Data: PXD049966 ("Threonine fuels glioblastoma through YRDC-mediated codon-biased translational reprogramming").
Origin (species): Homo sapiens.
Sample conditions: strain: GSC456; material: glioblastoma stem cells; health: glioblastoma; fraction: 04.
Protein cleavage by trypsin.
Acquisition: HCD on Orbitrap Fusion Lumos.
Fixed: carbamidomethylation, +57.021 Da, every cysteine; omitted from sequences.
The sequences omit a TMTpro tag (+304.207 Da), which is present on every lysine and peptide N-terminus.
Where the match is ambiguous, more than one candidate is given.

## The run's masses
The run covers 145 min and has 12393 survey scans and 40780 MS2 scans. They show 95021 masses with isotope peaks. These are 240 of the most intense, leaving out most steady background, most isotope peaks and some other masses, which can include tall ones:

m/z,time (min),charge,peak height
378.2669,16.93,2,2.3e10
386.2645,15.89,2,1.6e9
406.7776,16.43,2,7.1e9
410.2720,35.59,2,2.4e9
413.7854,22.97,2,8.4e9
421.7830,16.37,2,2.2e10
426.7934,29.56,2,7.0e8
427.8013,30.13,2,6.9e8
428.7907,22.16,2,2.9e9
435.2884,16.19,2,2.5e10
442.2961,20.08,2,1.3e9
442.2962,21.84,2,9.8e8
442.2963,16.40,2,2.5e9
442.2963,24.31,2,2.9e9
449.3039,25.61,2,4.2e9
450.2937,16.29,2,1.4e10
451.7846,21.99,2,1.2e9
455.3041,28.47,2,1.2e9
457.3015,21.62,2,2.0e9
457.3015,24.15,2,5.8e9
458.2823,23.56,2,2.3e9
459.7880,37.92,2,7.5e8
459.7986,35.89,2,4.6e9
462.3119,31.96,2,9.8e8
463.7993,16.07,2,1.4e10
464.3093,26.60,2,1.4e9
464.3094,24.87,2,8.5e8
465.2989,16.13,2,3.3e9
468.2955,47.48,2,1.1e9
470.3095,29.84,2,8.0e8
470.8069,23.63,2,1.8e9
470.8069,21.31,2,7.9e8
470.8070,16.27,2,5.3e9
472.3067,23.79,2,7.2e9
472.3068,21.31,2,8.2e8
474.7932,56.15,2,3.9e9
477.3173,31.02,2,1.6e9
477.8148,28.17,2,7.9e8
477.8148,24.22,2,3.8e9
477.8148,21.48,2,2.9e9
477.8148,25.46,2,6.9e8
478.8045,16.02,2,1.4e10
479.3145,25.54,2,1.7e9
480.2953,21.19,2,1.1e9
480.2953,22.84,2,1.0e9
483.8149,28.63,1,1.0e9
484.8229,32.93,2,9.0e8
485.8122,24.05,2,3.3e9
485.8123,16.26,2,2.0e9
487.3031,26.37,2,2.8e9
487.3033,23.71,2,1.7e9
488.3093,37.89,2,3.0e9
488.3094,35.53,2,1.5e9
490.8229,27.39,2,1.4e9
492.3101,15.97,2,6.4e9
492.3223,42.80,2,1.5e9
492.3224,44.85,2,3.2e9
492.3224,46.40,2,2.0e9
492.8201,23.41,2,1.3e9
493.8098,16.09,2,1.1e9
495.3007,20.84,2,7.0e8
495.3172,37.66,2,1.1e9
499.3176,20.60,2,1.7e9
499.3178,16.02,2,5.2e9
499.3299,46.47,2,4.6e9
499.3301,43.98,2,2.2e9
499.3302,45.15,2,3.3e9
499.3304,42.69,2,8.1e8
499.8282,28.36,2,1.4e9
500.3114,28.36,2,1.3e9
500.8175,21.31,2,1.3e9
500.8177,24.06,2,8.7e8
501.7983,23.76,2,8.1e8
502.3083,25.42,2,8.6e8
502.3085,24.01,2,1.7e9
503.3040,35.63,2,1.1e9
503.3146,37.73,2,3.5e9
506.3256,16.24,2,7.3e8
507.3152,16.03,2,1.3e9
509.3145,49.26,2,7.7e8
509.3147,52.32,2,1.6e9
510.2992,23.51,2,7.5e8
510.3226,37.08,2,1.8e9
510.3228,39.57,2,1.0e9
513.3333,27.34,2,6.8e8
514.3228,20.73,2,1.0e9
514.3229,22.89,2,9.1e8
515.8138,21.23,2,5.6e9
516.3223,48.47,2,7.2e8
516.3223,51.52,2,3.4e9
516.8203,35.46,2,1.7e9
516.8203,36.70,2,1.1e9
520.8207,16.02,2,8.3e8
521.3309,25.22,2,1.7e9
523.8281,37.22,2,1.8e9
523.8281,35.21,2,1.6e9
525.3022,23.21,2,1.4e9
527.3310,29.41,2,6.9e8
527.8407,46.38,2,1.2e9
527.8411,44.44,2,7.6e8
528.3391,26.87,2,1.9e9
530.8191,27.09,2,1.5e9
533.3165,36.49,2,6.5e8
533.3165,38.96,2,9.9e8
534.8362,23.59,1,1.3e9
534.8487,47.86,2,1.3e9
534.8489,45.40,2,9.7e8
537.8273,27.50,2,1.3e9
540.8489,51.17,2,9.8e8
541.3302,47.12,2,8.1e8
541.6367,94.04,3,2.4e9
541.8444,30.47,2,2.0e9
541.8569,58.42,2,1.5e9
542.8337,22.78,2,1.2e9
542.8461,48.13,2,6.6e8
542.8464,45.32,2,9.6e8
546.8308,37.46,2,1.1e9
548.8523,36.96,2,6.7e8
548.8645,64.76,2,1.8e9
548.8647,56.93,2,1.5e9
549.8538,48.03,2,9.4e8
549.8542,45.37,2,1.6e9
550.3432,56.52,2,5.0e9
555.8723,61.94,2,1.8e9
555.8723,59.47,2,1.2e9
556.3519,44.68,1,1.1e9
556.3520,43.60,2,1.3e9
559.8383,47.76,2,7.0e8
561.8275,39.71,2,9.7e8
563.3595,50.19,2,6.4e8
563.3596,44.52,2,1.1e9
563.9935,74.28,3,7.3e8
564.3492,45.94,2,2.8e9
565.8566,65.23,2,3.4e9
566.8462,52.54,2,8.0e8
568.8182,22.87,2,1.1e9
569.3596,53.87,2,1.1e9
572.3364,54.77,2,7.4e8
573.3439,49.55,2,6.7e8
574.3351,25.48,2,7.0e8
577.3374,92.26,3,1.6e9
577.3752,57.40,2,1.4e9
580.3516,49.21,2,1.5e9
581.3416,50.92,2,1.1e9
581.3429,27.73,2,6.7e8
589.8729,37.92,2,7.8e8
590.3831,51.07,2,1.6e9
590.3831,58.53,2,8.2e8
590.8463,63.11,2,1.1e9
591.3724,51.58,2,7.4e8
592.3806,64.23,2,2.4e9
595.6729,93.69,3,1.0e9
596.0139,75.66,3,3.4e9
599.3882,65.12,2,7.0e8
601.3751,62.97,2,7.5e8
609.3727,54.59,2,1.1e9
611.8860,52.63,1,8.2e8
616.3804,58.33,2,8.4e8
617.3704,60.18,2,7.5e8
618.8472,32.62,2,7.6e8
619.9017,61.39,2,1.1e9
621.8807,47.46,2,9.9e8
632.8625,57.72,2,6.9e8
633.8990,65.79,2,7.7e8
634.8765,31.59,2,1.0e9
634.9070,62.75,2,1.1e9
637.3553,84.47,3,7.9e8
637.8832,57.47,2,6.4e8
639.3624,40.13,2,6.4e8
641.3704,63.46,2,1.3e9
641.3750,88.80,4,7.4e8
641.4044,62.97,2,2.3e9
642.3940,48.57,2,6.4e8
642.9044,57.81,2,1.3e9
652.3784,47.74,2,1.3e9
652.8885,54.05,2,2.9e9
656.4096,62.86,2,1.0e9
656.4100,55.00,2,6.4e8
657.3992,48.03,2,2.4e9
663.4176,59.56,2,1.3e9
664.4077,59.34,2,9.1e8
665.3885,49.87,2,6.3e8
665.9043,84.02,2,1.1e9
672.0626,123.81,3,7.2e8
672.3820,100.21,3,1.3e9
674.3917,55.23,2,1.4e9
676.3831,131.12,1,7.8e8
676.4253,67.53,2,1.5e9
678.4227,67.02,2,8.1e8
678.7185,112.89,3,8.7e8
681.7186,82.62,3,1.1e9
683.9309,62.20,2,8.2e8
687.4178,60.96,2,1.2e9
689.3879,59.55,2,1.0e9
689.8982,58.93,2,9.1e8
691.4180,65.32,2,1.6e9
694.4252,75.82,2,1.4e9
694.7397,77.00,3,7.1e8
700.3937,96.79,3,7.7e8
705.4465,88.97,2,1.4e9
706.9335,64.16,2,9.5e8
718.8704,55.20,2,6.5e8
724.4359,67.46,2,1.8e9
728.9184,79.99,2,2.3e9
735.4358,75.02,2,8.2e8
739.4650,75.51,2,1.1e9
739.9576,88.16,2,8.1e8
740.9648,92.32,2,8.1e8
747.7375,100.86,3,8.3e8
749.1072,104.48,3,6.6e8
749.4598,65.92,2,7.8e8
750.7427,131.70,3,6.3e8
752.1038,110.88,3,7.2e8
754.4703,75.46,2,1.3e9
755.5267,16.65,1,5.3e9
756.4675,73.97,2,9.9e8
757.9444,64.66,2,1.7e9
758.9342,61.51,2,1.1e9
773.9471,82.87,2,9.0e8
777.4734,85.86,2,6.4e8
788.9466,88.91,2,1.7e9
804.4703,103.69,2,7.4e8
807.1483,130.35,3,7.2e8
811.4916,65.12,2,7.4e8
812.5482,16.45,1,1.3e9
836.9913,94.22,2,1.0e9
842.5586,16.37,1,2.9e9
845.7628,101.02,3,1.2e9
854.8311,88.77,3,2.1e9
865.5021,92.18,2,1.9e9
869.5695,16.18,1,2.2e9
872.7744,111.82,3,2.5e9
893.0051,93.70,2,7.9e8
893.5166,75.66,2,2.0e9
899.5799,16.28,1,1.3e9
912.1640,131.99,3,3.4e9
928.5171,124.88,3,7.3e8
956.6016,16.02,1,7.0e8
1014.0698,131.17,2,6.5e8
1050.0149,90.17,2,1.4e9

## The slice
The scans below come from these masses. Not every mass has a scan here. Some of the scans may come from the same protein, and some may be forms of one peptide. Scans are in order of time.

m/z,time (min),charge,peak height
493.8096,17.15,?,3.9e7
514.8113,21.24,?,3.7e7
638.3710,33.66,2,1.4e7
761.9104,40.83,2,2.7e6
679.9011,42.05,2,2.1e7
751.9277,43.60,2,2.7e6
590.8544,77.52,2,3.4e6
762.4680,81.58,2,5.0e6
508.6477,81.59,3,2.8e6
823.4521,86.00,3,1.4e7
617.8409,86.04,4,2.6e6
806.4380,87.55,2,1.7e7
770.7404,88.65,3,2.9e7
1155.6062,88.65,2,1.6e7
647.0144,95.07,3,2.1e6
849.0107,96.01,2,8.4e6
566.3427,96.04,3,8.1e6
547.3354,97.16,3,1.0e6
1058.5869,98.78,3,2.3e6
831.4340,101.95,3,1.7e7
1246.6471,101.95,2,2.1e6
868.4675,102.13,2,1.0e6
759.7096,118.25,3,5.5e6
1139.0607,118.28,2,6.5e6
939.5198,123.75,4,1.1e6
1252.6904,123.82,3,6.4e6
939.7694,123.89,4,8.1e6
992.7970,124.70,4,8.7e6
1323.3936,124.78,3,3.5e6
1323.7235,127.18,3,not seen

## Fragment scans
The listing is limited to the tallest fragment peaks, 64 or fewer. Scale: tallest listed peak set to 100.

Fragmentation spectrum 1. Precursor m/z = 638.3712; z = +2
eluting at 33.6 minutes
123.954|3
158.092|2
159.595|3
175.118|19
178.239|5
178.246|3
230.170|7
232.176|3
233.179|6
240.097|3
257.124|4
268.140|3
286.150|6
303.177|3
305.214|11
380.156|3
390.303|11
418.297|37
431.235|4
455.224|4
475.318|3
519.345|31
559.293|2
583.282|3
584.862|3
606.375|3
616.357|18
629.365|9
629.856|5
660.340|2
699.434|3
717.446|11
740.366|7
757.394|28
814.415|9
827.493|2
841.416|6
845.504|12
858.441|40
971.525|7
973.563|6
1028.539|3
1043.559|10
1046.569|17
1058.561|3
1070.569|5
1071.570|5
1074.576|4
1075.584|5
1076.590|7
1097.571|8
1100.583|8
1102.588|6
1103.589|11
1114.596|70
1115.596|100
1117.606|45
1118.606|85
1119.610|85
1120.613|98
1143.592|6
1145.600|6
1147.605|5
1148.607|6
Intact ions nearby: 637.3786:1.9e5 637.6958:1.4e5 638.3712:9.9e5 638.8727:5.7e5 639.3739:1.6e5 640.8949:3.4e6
ID: ITPTQQQR - firm, 99%
Source protein: Toll-interacting protein (TOLLIP, Q9H0E2)
Peaks accounted for: 175.118 y1, 303.177 y2, 431.235 y3, 559.293 y4, 660.340 y5, 757.394 y6, 858.441 y7, 418.297 b1, 519.345 b2, 717.446 b4, 845.504 b5, 973.563 b6, 158.092 y1-NH3, 286.150 y2-NH3, 740.366 y6-NH3, 841.416 y7-NH3, 699.434 b4-H2O, 827.493 b5-H2O, 390.303 a1, 629.365 parent-H2O^2, 629.856 parent-NH3^2, 455.224 int. PTQQ, 583.282 int. PTQQQ, 305.214 tag ion

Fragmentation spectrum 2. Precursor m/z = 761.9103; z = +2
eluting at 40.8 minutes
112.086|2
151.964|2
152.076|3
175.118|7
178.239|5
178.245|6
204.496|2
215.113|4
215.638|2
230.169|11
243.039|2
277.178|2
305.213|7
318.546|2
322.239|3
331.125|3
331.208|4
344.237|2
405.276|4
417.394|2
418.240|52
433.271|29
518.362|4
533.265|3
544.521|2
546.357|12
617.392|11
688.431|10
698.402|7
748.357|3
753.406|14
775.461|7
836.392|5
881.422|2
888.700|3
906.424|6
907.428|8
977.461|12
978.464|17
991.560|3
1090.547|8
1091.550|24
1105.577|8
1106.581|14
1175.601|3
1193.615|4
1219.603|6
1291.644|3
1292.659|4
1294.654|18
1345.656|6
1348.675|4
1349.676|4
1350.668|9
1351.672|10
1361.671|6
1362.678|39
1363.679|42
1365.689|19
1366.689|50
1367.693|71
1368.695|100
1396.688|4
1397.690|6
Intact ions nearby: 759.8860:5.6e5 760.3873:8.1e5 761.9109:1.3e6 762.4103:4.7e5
ID: QIAASSQDSVGR - firm, 99%
Source protein: Delta-1-pyrroline-5-carboxylate synthase (ALDH18A1, P54886)
Peaks accounted for: 175.118 y1, 331.208 y3, 418.240 y4, 533.265 y5, 748.357 y7, 906.424 y9, 977.461 y10, 1090.547 y11, 433.271 b1, 546.357 b2, 617.392 b3, 688.431 b4, 775.461 b5, 1105.577 b8, 215.113 y2-NH3, 405.276 a1, 518.362 a2, 331.125 int. SQD, 112.086 immonium R-NH3, 305.213 tag ion

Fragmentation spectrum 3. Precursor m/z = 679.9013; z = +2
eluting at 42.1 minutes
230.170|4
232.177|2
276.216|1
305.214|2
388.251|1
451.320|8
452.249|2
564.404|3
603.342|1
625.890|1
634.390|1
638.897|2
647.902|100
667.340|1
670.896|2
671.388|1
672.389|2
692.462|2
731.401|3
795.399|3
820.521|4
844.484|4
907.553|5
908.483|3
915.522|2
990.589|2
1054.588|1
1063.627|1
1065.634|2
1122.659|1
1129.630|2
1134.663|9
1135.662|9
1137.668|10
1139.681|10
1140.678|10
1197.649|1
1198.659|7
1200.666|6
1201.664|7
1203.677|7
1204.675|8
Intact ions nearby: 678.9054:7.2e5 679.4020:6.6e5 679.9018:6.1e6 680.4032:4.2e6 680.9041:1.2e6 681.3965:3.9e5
ID: M[Oxidation]SGAQIK - fair, 75%
Source protein: Poly(rC)-binding protein 1 (PCBP1, Q15365) (or a close relative), if the peptide is right
Peaks accounted for: 451.320 y1, 564.404 y2, 692.462 y3, 820.521 y5, 907.553 y6, 452.249 b1, 667.340 b4, 795.399 b5, 908.483 b6, 603.342 b4-CH4SO, 731.401 b5-CH4SO, 844.484 b6-CH4SO, 647.902 parent-CH4SO^2, 670.896 parent-H2O^2, 671.388 parent-NH3^2, 305.214 tag ion

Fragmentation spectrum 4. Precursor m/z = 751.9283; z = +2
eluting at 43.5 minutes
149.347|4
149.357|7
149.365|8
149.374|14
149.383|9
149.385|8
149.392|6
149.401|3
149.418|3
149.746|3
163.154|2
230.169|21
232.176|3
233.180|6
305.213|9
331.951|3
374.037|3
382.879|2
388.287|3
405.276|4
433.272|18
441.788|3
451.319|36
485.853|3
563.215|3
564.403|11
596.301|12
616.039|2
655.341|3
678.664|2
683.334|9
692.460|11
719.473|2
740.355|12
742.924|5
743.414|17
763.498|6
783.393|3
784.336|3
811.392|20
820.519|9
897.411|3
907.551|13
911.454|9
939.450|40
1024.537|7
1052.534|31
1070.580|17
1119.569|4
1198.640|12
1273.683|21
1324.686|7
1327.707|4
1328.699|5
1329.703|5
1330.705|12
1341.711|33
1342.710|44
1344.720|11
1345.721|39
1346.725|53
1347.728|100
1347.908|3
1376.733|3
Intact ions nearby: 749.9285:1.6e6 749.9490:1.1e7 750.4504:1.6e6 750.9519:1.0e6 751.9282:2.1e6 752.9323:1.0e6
ID: QM[Dioxidation]SGAQIK - good, 90%
Source protein: Poly(rC)-binding protein 1 (PCBP1, Q15365) (or a close relative)
Peaks accounted for: 451.319 y1, 564.403 y2, 692.460 y3, 763.498 y4, 820.519 y5, 907.551 y6, 1070.580 y7, 433.272 b1, 596.301 b2, 683.334 b3, 740.355 b4, 811.392 b5, 939.450 b6, 1052.534 b7, 405.276 a1, 655.341 a3, 783.393 a5, 911.454 a6, 1024.537 a7, 742.924 parent-H2O^2, 743.414 parent-NH3^2, 305.213 tag ion

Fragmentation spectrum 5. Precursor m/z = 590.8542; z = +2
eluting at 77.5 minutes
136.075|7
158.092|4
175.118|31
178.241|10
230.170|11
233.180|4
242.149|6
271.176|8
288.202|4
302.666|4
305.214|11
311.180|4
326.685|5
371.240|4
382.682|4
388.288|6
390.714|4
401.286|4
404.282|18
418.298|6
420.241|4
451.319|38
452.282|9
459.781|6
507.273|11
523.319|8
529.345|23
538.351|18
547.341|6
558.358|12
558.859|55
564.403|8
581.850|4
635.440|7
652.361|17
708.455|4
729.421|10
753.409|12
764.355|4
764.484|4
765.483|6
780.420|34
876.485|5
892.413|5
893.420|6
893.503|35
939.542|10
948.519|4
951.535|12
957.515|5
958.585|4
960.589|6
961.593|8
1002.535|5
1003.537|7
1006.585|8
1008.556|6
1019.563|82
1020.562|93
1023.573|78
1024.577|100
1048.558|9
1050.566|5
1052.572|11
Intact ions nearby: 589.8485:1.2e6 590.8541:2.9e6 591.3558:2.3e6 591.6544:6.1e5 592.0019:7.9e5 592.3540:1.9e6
ID: FAEQLIR - firm, 99%
Source protein: Deoxynucleoside triphosphate triphosphohydrolase SAMHD1 (SAMHD1, Q9Y3Z3)
Peaks accounted for: 175.118 y1, 288.202 y2, 401.286 y3, 529.345 y4, 729.421 y6, 452.282 b1, 523.319 b2, 652.361 b3, 780.420 b4, 893.503 b5, 1006.585 b6, 158.092 y1-NH3, 271.176 y2-NH3, 876.485 b5-NH3, 581.850 parent-H2O^2, 305.214 tag ion

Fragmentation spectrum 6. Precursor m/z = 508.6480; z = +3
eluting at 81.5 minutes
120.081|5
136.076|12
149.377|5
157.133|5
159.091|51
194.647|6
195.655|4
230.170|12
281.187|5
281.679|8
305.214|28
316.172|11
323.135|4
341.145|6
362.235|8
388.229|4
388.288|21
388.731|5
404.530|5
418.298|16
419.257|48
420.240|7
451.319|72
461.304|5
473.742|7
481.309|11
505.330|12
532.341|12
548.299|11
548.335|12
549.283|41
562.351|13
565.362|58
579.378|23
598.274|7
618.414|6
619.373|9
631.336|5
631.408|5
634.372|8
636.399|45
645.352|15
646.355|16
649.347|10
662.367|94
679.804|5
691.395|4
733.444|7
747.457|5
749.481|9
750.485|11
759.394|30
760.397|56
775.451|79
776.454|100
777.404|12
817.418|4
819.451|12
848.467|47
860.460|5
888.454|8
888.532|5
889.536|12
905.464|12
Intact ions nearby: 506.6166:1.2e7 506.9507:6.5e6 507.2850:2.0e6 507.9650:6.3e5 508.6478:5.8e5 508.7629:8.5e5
ID: DEILLANK - firm, 99%
Source protein: Delta-1-pyrroline-5-carboxylate synthase (ALDH18A1, P54886)
Peaks accounted for: 451.319 y1, 565.362 y2, 636.399 y3, 749.481 y4, 420.240 b1, 549.283 b2, 662.367 b3, 775.451 b4, 888.532 b5, 548.335 y2-NH3, 619.373 y3-NH3, 634.372 a3, 747.457 a4, 305.214 tag ion

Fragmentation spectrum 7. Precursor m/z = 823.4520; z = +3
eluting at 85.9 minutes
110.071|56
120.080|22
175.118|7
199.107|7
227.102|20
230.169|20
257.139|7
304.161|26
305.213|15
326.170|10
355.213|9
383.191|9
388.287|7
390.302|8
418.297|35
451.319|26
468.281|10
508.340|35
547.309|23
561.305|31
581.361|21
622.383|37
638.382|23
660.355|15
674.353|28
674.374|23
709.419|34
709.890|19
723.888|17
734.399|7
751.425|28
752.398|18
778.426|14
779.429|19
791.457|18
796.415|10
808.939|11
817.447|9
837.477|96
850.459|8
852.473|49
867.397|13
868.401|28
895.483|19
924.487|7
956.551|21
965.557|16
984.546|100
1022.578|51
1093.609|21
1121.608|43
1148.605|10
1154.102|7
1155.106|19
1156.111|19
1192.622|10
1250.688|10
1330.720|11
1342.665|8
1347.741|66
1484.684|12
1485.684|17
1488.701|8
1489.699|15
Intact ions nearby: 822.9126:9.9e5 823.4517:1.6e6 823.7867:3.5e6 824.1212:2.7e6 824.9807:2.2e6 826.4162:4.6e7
ID: LYGAQFHPEVGLTENGK - firm, 99%
Source protein: GMP synthase [glutamine-hydrolyzing] (GMPS, P49915)
Peaks accounted for: 451.319 y1, 508.340 y2, 622.383 y3, 751.425 y4, 852.473 y5, 965.557 y6, 1022.578 y7, 1250.688 y9, 1347.741 y10, 674.374 y10^2, 418.297 b1, 581.361 b2, 638.382 b3, 709.419 b4, 837.477 b5, 984.546 b6, 1121.608 b7, 561.305 b7^2, 674.353 b9^2, 723.888 b10^2, 752.398 b11^2, 808.939 b12^2, 734.399 y4-NH3, 1330.720 y10-NH3, 850.459 b13-H2O^2, 390.302 a1, 956.551 a6, 1093.609 a7, 817.447 parent-H2O^3, 199.107 int. PE-CO, 227.102 int. PE, 326.170 int. PEV, 383.191 int. PEVG, 110.071 immonium H, 120.080 immonium F, 305.213 tag ion

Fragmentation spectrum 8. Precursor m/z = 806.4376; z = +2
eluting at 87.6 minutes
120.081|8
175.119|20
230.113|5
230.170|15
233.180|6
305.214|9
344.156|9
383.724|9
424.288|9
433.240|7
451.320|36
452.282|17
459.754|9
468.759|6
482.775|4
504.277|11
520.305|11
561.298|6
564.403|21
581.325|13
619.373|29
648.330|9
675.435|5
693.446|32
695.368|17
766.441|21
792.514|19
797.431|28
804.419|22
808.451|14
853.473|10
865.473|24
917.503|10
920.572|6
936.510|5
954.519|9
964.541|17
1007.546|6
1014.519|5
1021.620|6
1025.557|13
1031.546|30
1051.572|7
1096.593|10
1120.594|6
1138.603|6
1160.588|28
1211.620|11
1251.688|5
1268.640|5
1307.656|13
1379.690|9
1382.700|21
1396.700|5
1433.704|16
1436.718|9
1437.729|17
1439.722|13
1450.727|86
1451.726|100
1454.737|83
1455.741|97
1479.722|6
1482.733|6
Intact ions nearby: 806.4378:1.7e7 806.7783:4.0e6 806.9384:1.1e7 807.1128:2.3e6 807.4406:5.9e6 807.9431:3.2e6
ID: FENLGVSSLGER - firm, 99%
Source protein: Deoxynucleoside triphosphate triphosphohydrolase SAMHD1 (SAMHD1, Q9Y3Z3)
Peaks accounted for: 175.119 y1, 561.298 y5, 648.330 y6, 804.419 y8, 917.503 y9, 1031.546 y10, 1160.588 y11, 452.282 b1, 581.325 b2, 695.368 b3, 808.451 b4, 865.473 b5, 964.541 b6, 1051.572 b7, 1138.603 b8, 1251.688 b9, 344.156 y3-NH3, 1014.519 y10-NH3, 1120.594 b8-H2O, 424.288 a1, 797.431 parent-H2O^2, 120.081 immonium F, 305.214 tag ion
Another precursor seems to contribute: SQVFSTAADGQTQVEIK/3 at m/z 806.44, with 451.320 y1, 520.305 b2, 564.403 y2, 619.373 b3, 693.446 y3, 766.441 b4, 792.514 y4, 853.473 b5, 920.572 y5, 954.519 b6, 1021.620 y6, 1025.557 b7, 1096.593 b8, 1211.620 b9, 1268.640 b10, 1396.700 b11

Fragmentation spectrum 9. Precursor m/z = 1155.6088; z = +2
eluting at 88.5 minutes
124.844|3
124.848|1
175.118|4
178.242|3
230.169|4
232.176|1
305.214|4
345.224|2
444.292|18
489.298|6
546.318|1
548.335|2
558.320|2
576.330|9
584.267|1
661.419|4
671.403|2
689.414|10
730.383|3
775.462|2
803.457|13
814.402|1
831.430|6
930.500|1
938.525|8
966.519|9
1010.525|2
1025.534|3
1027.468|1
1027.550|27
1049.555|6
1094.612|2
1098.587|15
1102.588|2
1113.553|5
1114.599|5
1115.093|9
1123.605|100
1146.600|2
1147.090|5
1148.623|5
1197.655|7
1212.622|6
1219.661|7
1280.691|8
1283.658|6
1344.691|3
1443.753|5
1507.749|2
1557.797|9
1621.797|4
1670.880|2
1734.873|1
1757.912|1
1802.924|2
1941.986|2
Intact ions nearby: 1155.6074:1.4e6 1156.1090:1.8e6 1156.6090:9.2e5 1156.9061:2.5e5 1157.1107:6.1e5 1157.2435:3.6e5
ID: PSSINYM[Oxidation]VAPVTGNDVGIR - firm, 99%
Source protein: Syntenin-1 (SDCBP, O00560)
Peaks accounted for: 175.118 y1, 345.224 y3, 444.292 y4, 730.383 y7, 831.430 y8, 930.500 y9, 1027.550 y10, 1098.587 y11, 1197.655 y12, 1344.691 y13, 1507.749 y14, 1621.797 y15, 1734.873 y16, 489.298 b2, 576.330 b3, 689.414 b4, 803.457 b5, 966.519 b6, 1113.553 b7, 1212.622 b8, 1283.658 b9, 814.402 y8-NH3, 1010.525 y10-NH3, 1280.691 y13-CH4SO, 1443.753 y14-CH4SO, 1557.797 y15-CH4SO, 1670.880 y16-CH4SO, 1757.912 y17-CH4SO, 558.320 b3-H2O, 671.403 b4-H2O, 1049.555 b7-CH4SO, 1148.623 b8-CH4SO, 1219.661 b9-CH4SO, 1802.924 b15-CH4SO, 548.335 a3, 661.419 a4, 775.462 a5, 938.525 a6, 1123.605 parent-CH4SO^2, 1146.600 parent-H2O^2, 1147.090 parent-NH3^2, 584.267 int. PVTGND, 305.214 tag ion

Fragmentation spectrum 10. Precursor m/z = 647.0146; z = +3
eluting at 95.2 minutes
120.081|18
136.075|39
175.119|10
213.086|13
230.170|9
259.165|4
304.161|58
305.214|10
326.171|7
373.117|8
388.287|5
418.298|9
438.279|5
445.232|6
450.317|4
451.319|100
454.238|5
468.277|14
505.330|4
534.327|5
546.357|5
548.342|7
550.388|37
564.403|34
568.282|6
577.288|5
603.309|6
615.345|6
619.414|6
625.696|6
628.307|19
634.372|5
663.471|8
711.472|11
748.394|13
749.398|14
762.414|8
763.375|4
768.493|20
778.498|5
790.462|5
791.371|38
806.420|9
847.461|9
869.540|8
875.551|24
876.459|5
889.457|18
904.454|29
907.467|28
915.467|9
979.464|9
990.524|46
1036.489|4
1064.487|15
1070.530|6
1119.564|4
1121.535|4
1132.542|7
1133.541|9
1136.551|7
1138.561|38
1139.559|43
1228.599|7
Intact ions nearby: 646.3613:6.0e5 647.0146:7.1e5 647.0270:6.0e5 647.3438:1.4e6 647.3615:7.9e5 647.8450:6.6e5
ID: YCYICPDIVK - firm, 99%
Source protein: Actin-related protein 3B (ACTR3B, Q9P1U1) (or a close relative)
Peaks accounted for: 451.319 y1, 550.388 y2, 663.471 y3, 778.498 y4, 875.551 y5, 438.279 y5^2, 468.277 b1, 628.307 b2, 791.371 b3, 904.454 b4, 1064.487 b5, 763.375 a3, 876.459 a4, 1036.489 a5, 326.171 int. PDI, 373.117 int. CPD, 136.075 immonium Y, 305.214 tag ion

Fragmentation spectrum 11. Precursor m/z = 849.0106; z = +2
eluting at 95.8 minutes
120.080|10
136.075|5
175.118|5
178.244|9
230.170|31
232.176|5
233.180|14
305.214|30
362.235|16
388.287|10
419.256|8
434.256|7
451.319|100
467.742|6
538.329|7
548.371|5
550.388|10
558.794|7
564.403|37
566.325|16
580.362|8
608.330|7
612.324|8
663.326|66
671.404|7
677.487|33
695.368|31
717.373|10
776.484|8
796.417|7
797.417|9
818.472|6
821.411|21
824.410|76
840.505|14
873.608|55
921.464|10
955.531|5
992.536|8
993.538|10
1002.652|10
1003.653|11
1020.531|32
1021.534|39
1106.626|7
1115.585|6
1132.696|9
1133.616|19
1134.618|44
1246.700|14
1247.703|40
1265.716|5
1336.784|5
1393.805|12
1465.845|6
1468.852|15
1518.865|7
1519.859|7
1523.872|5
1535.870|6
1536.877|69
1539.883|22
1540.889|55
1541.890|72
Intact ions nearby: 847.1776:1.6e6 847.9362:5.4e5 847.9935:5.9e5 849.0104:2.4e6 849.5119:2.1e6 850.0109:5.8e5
ID: GGFEEPVLLK - firm, 99%
Source protein: Deoxynucleoside triphosphate triphosphohydrolase SAMHD1 (SAMHD1, Q9Y3Z3)
Peaks accounted for: 451.319 y1, 564.403 y2, 677.487 y3, 873.608 y5, 1002.652 y6, 362.235 b1, 419.256 b2, 566.325 b3, 695.368 b4, 824.410 b5, 921.464 b6, 1020.531 b7, 1133.616 b8, 1246.700 b9, 538.329 a3, 796.417 a5, 992.536 a7, 120.080 immonium F, 305.214 tag ion, 1003.653 y6 isotope, 1021.534 b7 isotope

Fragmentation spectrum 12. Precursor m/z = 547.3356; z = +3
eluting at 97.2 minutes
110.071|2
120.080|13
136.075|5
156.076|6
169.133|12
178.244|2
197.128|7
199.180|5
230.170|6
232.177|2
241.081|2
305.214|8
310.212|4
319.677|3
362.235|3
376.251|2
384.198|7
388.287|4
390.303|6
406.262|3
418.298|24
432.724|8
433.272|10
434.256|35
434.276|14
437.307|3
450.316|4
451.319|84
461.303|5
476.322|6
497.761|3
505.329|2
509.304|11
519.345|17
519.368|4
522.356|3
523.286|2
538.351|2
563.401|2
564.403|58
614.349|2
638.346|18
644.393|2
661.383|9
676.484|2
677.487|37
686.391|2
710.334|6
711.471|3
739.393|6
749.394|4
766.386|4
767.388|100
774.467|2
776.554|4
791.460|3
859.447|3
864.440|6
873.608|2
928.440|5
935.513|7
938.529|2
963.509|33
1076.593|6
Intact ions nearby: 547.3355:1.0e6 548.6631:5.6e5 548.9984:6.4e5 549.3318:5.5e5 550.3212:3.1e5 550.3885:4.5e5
Relative to scan 11, this peptide measures about 57.02 Da lighter. Recurring here: that scan's b1, y1, y2, y3 and y5. Moved by the same mass: that scan's b3 to 509.304 (b2 here), b4 to 638.346 (b3 here), b5 to 767.388 (b4 here), b6 to 864.440 (b5 here), b7 to 963.509 (b6 here).
ID: GFEEPVLLK - firm, 99%
Source protein: Deoxynucleoside triphosphate triphosphohydrolase SAMHD1 (SAMHD1, Q9Y3Z3)
Peaks accounted for: 451.319 y1, 564.403 y2, 677.487 y3, 776.554 y4, 873.608 y5, 437.307 y5^2, 362.235 b1, 509.304 b2, 638.346 b3, 767.388 b4, 864.440 b5, 963.509 b6, 1076.593 b7, 739.393 a4, 935.513 a6, 169.133 int. PV-CO, 197.128 int. PV, 310.212 int. PVL, 120.080 immonium F, 305.214 tag ion

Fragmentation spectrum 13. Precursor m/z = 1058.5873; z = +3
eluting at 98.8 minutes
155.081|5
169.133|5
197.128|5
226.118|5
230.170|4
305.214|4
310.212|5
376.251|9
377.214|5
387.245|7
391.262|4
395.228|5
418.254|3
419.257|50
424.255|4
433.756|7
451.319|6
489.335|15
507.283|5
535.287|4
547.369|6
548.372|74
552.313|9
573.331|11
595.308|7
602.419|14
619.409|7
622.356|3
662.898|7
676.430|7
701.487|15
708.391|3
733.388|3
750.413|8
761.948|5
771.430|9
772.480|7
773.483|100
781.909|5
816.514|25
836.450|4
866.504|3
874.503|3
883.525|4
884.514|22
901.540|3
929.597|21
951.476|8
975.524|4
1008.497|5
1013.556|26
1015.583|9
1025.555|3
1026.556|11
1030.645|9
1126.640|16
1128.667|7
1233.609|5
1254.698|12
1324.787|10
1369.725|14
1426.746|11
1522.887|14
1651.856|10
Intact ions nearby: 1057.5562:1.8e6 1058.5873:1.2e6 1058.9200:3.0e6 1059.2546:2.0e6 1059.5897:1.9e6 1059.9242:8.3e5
ID: NPGPTLELQDGPGAPTPVLNQPGAPK - firm, 99%
Source protein: Ubiquitin carboxyl-terminal hydrolase 30 (USP30, Q70CQ3)
Peaks accounted for: 451.319 y1, 548.372 y2, 619.409 y3, 676.430 y4, 773.483 y5, 387.245 y5^2, 901.540 y6, 1015.583 y7, 1128.667 y8, 1324.787 y10, 662.898 y10^2, 1522.887 y12, 761.948 y12^2, 874.503 y15^2, 419.257 b1, 573.331 b3, 771.430 b5, 884.514 b6, 1013.556 b7, 1126.640 b8, 1254.698 b9, 1369.725 b10, 1426.746 b11, 1651.856 b14, 866.504 b6-H2O, 391.262 a1, 155.081 int. PG, 169.133 int. PV-CO, 197.128 int. PV, 226.118 int. QP, 310.212 int. PVL, 395.228 int. PTPV, 424.255 int. PVLN, 552.313 int. PVLNQ, 595.308 int. PGPTLE, 622.356 int. PTPVLN, 305.214 tag ion

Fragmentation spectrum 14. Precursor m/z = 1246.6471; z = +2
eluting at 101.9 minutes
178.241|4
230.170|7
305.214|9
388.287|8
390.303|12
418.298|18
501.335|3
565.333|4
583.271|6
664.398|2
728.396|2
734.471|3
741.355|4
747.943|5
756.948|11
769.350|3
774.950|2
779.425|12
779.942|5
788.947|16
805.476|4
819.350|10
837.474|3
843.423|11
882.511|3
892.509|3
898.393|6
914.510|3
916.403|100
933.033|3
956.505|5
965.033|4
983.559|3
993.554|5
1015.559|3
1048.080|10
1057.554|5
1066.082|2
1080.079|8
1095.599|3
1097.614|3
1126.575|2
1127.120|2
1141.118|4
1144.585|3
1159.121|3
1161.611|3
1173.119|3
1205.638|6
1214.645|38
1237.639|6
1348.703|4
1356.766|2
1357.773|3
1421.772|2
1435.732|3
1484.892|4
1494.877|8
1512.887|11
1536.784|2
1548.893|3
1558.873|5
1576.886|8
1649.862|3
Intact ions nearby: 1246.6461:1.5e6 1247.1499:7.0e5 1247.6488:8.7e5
ID: IM[Oxidation]YDLTSKPPGTTEWE - firm, 99%
Source protein: GMP synthase [glutamine-hydrolyzing] (GMPS, P49915)
Peaks accounted for: 819.350 y7, 916.403 y8, 1348.703 y9, 1435.732 y10, 1536.784 y11, 1649.862 y12, 418.298 b1, 565.333 b2, 728.396 b3, 843.423 b4, 956.505 b5, 1057.554 b6, 1144.585 b7, 1576.886 b8, 788.947 b8^2, 837.474 b9^2, 914.510 b11^2, 965.033 b12^2, 1015.559 b13^2, 1080.079 b14^2, 1173.119 b15^2, 898.393 y8-H2O, 501.335 b2-CH4SO, 664.398 b3-CH4SO, 779.425 b4-CH4SO, 892.509 b5-CH4SO, 993.554 b6-CH4SO, 1126.575 b7-H2O, 1512.887 b8-CH4SO, 1558.873 b8-H2O, 779.942 b8-H2O^2, 390.303 a1, 1548.893 a8, 1214.645 parent-CH4SO^2, 1237.639 parent-H2O^2, 583.271 int. PPGTTE, 734.471 int. LTSK, 305.214 tag ion

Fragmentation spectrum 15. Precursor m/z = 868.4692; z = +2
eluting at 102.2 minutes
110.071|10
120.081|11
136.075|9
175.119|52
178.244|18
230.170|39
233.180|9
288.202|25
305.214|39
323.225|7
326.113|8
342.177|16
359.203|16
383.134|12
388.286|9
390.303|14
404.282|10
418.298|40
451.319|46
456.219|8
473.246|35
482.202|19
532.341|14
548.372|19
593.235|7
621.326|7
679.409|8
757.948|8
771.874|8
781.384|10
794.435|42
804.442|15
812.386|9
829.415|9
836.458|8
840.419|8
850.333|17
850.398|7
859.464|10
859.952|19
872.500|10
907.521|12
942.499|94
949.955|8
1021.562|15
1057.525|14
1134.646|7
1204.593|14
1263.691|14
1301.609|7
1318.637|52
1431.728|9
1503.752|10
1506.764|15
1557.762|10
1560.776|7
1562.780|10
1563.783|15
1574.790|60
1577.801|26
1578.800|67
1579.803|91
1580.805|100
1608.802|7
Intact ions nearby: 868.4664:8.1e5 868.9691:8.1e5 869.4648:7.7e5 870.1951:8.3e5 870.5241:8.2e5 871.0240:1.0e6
ID: LNFDINLENPSR - firm, 99%
Source protein: Telomerase protein component 1 (TEP1, Q99973)
Peaks accounted for: 175.119 y1, 359.203 y3, 473.246 y4, 829.415 y7, 942.499 y8, 1057.525 y9, 1204.593 y10, 1318.637 y11, 418.298 b1, 532.341 b2, 679.409 b3, 794.435 b4, 907.521 b5, 1021.562 b6, 1134.646 b7, 1263.691 b8, 342.177 y3-NH3, 456.219 y4-NH3, 812.386 y7-NH3, 1301.609 y11-NH3, 390.303 a1, 859.464 parent-H2O^2, 859.952 parent-NH3^2, 120.081 immonium F, 305.214 tag ion

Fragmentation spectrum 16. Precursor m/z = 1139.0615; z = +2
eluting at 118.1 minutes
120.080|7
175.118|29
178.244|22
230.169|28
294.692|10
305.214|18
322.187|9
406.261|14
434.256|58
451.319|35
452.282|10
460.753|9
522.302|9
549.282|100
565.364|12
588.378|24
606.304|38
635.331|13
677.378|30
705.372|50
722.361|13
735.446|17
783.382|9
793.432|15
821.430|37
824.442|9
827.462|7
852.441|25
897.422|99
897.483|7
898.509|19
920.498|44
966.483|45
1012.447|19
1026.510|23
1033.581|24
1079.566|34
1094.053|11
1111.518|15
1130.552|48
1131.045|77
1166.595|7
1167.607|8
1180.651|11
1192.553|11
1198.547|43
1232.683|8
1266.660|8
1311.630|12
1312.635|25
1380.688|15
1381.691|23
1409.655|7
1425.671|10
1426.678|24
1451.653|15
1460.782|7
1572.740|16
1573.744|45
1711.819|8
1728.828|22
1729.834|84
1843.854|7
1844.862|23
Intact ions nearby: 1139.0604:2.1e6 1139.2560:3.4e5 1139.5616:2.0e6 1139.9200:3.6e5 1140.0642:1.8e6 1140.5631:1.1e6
ID: EDGVFNISVDNTCSLFR - firm, 99%
Source protein: GMP synthase [glutamine-hydrolyzing] (GMPS, P49915)
Peaks accounted for: 175.118 y1, 322.187 y2, 522.302 y4, 783.382 y6, 897.422 y7, 1012.447 y8, 1111.518 y9, 1198.547 y10, 1311.630 y11, 1425.671 y12, 1572.740 y13, 1728.828 y15, 1843.854 y16, 434.256 b1, 549.282 b2, 606.304 b3, 705.372 b4, 852.441 b5, 966.483 b6, 1079.566 b7, 1166.595 b8, 1380.688 b10, 1711.819 y15-NH3, 406.261 a1, 677.378 a4, 824.442 a5, 1130.552 parent-NH3^2, 120.080 immonium F, 305.214 tag ion, 1131.045 parent-NH3^2 isotope, 1167.607 b8 isotope, 1381.691 b10 isotope

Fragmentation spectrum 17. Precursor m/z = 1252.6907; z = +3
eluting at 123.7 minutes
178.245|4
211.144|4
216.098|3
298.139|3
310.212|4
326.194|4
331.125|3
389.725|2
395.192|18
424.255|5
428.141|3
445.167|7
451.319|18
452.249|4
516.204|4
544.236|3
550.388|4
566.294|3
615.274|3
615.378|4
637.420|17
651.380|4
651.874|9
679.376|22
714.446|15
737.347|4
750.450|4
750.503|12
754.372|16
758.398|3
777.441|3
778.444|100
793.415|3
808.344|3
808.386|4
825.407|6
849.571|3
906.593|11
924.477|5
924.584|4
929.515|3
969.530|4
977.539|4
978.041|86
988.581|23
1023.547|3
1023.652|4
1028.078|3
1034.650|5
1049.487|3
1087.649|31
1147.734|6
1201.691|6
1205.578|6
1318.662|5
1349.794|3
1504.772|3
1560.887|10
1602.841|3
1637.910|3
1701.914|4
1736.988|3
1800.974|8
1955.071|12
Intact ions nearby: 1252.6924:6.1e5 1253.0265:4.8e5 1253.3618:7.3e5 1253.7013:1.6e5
ID: M[Oxidation]NIVPIVNTNDAVVPPAEPNSDLQGVISVK via the M+1 peak - firm, 99%
Source protein: a variant or close relative of Delta-1-pyrroline-5-carboxylate synthase (ALDH18A1, P54886)
Peaks accounted for: 451.319 y1, 550.388 y2, 637.420 y3, 750.503 y4, 849.571 y5, 906.593 y6, 1034.650 y7, 1147.734 y8, 1349.794 y10, 1560.887 y12, 929.515 y15^2, 1955.071 y16, 978.041 y16^2, 452.249 b1, 566.294 b2, 679.376 b3, 778.444 b4, 988.581 b6, 1087.649 b7, 1201.691 b8, 1602.841 b12, 1701.914 b13, 1800.974 b14, 310.212 y3-H2O^2, 969.530 y16-NH3^2, 615.378 b3-CH4SO, 714.446 b4-CH4SO, 924.584 b6-CH4SO, 1023.652 b7-CH4SO, 1637.910 b13-CH4SO, 1736.988 b14-CH4SO, 424.255 a1, 651.380 a3, 750.450 a4, 211.144 int. PI, 216.098 int. NT, 298.139 int. PAE, 331.125 int. TND, 395.192 int. PPAE, 445.167 int. NTND

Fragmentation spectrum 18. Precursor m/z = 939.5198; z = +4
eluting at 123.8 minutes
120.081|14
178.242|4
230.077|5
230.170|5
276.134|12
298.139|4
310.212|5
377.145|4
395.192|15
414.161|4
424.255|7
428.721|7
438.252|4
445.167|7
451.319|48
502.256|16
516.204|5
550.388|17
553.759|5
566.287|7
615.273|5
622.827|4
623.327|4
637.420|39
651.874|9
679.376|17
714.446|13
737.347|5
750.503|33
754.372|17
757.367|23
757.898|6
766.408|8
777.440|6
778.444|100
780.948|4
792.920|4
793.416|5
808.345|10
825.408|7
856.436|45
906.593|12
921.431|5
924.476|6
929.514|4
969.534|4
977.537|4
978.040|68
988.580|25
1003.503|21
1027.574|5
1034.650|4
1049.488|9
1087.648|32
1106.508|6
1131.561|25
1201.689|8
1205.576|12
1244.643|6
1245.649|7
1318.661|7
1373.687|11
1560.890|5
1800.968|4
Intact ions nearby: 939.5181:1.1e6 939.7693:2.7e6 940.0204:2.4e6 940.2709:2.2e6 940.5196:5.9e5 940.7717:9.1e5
ID: M[Oxidation]NIVPIVNTNDAVVPPAEPNSDLQGVISVK - firm, 99%
Source protein: a variant or close relative of Delta-1-pyrroline-5-carboxylate synthase (ALDH18A1, P54886)
Peaks accounted for: 451.319 y1, 550.388 y2, 637.420 y3, 750.503 y4, 906.593 y6, 1034.650 y7, 1560.890 y12, 780.948 y12^2, 929.514 y15^2, 978.040 y16^2, 1027.574 y17^2, 566.287 b2, 679.376 b3, 778.444 b4, 988.580 b6, 1087.648 b7, 1201.689 b8, 1800.968 b14, 969.534 y16-NH3^2, 714.446 b4-CH4SO, 424.255 a1, 230.077 int. ND, 298.139 int. PAE, 310.212 int. IVP, 395.192 int. PPAE, 414.161 int. PNSD, 445.167 int. NTND

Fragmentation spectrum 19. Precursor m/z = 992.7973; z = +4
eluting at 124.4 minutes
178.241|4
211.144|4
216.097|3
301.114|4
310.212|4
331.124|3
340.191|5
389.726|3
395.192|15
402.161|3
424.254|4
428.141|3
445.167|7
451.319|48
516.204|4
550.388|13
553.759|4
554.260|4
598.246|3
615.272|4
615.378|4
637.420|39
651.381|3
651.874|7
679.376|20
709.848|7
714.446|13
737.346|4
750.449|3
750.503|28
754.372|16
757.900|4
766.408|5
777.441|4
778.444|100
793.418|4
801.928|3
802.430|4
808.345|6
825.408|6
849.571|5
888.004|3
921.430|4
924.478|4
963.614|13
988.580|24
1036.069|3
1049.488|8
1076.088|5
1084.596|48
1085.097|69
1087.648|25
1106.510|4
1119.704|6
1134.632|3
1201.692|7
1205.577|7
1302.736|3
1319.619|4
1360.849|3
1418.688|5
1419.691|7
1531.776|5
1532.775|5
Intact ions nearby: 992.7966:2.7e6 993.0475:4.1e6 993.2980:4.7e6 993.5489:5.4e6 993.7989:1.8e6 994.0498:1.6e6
ID: M[Oxidation]NIVPIVNTNDAVVPPAEPNSDLQGVNVISVK - firm, 99%
Source protein: Delta-1-pyrroline-5-carboxylate synthase (ALDH18A1, P54886)
Peaks accounted for: 451.319 y1, 550.388 y2, 637.420 y3, 750.503 y4, 849.571 y5, 963.614 y6, 1119.704 y8, 1360.849 y10, 1036.069 y17^2, 1084.596 y18^2, 679.376 b3, 778.444 b4, 988.580 b6, 1087.648 b7, 1201.692 b8, 1302.736 b9, 310.212 y3-H2O^2, 615.378 y9-H2O^2, 1076.088 y18-NH3^2, 714.446 b4-CH4SO, 424.254 a1, 651.381 a3, 750.449 a4, 211.144 int. PI, 216.097 int. NT, 301.114 int. NDA, 331.124 int. TND, 395.192 int. PPAE, 402.161 int. TNDA, 445.167 int. NTND, 1085.097 y18^2 isotope

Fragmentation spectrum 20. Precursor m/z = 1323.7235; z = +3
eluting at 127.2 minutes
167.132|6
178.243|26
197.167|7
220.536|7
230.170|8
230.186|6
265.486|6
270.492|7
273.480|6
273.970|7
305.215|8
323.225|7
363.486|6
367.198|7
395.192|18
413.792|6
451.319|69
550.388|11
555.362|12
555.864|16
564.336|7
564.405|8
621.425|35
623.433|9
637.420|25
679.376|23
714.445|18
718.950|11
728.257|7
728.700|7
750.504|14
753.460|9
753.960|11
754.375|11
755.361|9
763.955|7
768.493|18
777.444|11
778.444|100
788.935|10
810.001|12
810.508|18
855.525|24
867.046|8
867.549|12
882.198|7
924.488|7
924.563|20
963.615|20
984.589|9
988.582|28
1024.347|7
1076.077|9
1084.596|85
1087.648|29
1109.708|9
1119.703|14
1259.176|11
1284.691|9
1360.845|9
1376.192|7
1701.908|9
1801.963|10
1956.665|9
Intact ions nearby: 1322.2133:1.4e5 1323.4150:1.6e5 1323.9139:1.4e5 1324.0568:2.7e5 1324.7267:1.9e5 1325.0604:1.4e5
ID: M[Oxidation]NIVPIVNTN[Deamidated]DAVVPPAEPNSDLQGVNVISVK - tentative, 45%; else M[Oxidation]NIVPIVN[Deamidated]TNDAVVPPAEPNSDLQGVNVISVK - speculative, 25%; else M[Oxidation]NIVPIVNTNDAVVPPAEPNSDLQGVNVISVK via the M+1 peak - speculative, 20%
Either deamidation, or the instrument picked a heavier isotope.
Source protein: Delta-1-pyrroline-5-carboxylate synthase (ALDH18A1, P54886)
Peaks accounted for (best match): 451.319 y1, 550.388 y2, 637.420 y3, 750.504 y4, 963.615 y6, 1119.703 y8, 1360.845 y10, 1084.596 y18^2, 679.376 b3, 778.444 b4, 988.582 b6, 1087.648 b7, 1801.963 b14, 1076.077 y18-NH3^2, 714.445 b4-CH4SO, 395.192 int. PPAE, 305.215 tag ion

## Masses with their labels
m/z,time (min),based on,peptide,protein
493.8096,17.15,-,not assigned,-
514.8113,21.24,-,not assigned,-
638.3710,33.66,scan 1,ITPTQQQR,TOLLIP
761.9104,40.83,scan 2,QIAASSQDSVGR,ALDH18A1
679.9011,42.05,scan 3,M[Oxidation]SGAQIK (uncertain),"PCBP1 (or a close relative), if the peptide is right"
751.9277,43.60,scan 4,QM[Dioxidation]SGAQIK,PCBP1 (or a close relative)
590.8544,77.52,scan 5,FAEQLIR,SAMHD1
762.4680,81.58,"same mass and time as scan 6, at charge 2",DEILLANK,ALDH18A1
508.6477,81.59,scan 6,DEILLANK,ALDH18A1
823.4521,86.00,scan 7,LYGAQFHPEVGLTENGK,GMPS
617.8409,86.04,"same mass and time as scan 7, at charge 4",LYGAQFHPEVGLTENGK,GMPS
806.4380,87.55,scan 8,FENLGVSSLGER,SAMHD1
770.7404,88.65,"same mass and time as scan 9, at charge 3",PSSINYM[Oxidation]VAPVTGNDVGIR,SDCBP
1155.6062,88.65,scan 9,PSSINYM[Oxidation]VAPVTGNDVGIR,SDCBP
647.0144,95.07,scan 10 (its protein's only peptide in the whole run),YCYICPDIVK,ACTR3B (or a close relative) (rests on one peptide)
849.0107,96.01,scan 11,GGFEEPVLLK,SAMHD1
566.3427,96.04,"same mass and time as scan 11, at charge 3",GGFEEPVLLK,SAMHD1
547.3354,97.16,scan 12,GFEEPVLLK,SAMHD1
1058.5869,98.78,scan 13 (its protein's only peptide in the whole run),NPGPTLELQDGPGAPTPVLNQPGAPK,USP30 (rests on one peptide)
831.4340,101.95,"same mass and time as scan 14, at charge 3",IM[Oxidation]YDLTSKPPGTTEWE,GMPS
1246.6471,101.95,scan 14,IM[Oxidation]YDLTSKPPGTTEWE,GMPS
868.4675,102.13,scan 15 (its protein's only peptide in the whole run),LNFDINLENPSR,TEP1 (rests on one peptide)
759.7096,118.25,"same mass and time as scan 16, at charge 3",EDGVFNISVDNTCSLFR,GMPS
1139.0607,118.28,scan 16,EDGVFNISVDNTCSLFR,GMPS
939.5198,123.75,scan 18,M[Oxidation]NIVPIVNTNDAVVPPAEPNSDLQGVISVK,a variant or close relative of ALDH18A1
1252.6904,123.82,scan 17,M[Oxidation]NIVPIVNTNDAVVPPAEPNSDLQGVISVK via the M+1 peak,a variant or close relative of ALDH18A1
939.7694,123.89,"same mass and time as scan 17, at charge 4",M[Oxidation]NIVPIVNTNDAVVPPAEPNSDLQGVISVK via the M+1 peak,a variant or close relative of ALDH18A1
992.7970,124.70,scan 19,M[Oxidation]NIVPIVNTNDAVVPPAEPNSDLQGVNVISVK,ALDH18A1
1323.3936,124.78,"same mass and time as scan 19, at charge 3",M[Oxidation]NIVPIVNTNDAVVPPAEPNSDLQGVNVISVK,ALDH18A1
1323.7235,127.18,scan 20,M[Oxidation]NIVPIVNTN[Deamidated]DAVVPPAEPNSDLQGVNVISVK (uncertain),ALDH18A1

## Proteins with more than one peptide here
- Scans 2, 6, 17, 18, 19 and 20: 4 peptides of Delta-1-pyrroline-5-carboxylate synthase (ALDH18A1, P54886) or of its close relatives.
- Scans 5, 8, 11 and 12: 4 peptides of Deoxynucleoside triphosphate triphosphohydrolase SAMHD1 (SAMHD1, Q9Y3Z3). These scans cover residues 57-66, 86-97 and 545-551 of its 626 residues.
- Scans 7, 14 and 16: 3 peptides of GMP synthase [glutamine-hydrolyzing] (GMPS, P49915). These scans cover residues 125-141, 184-200 and 678-693 of its 693 residues.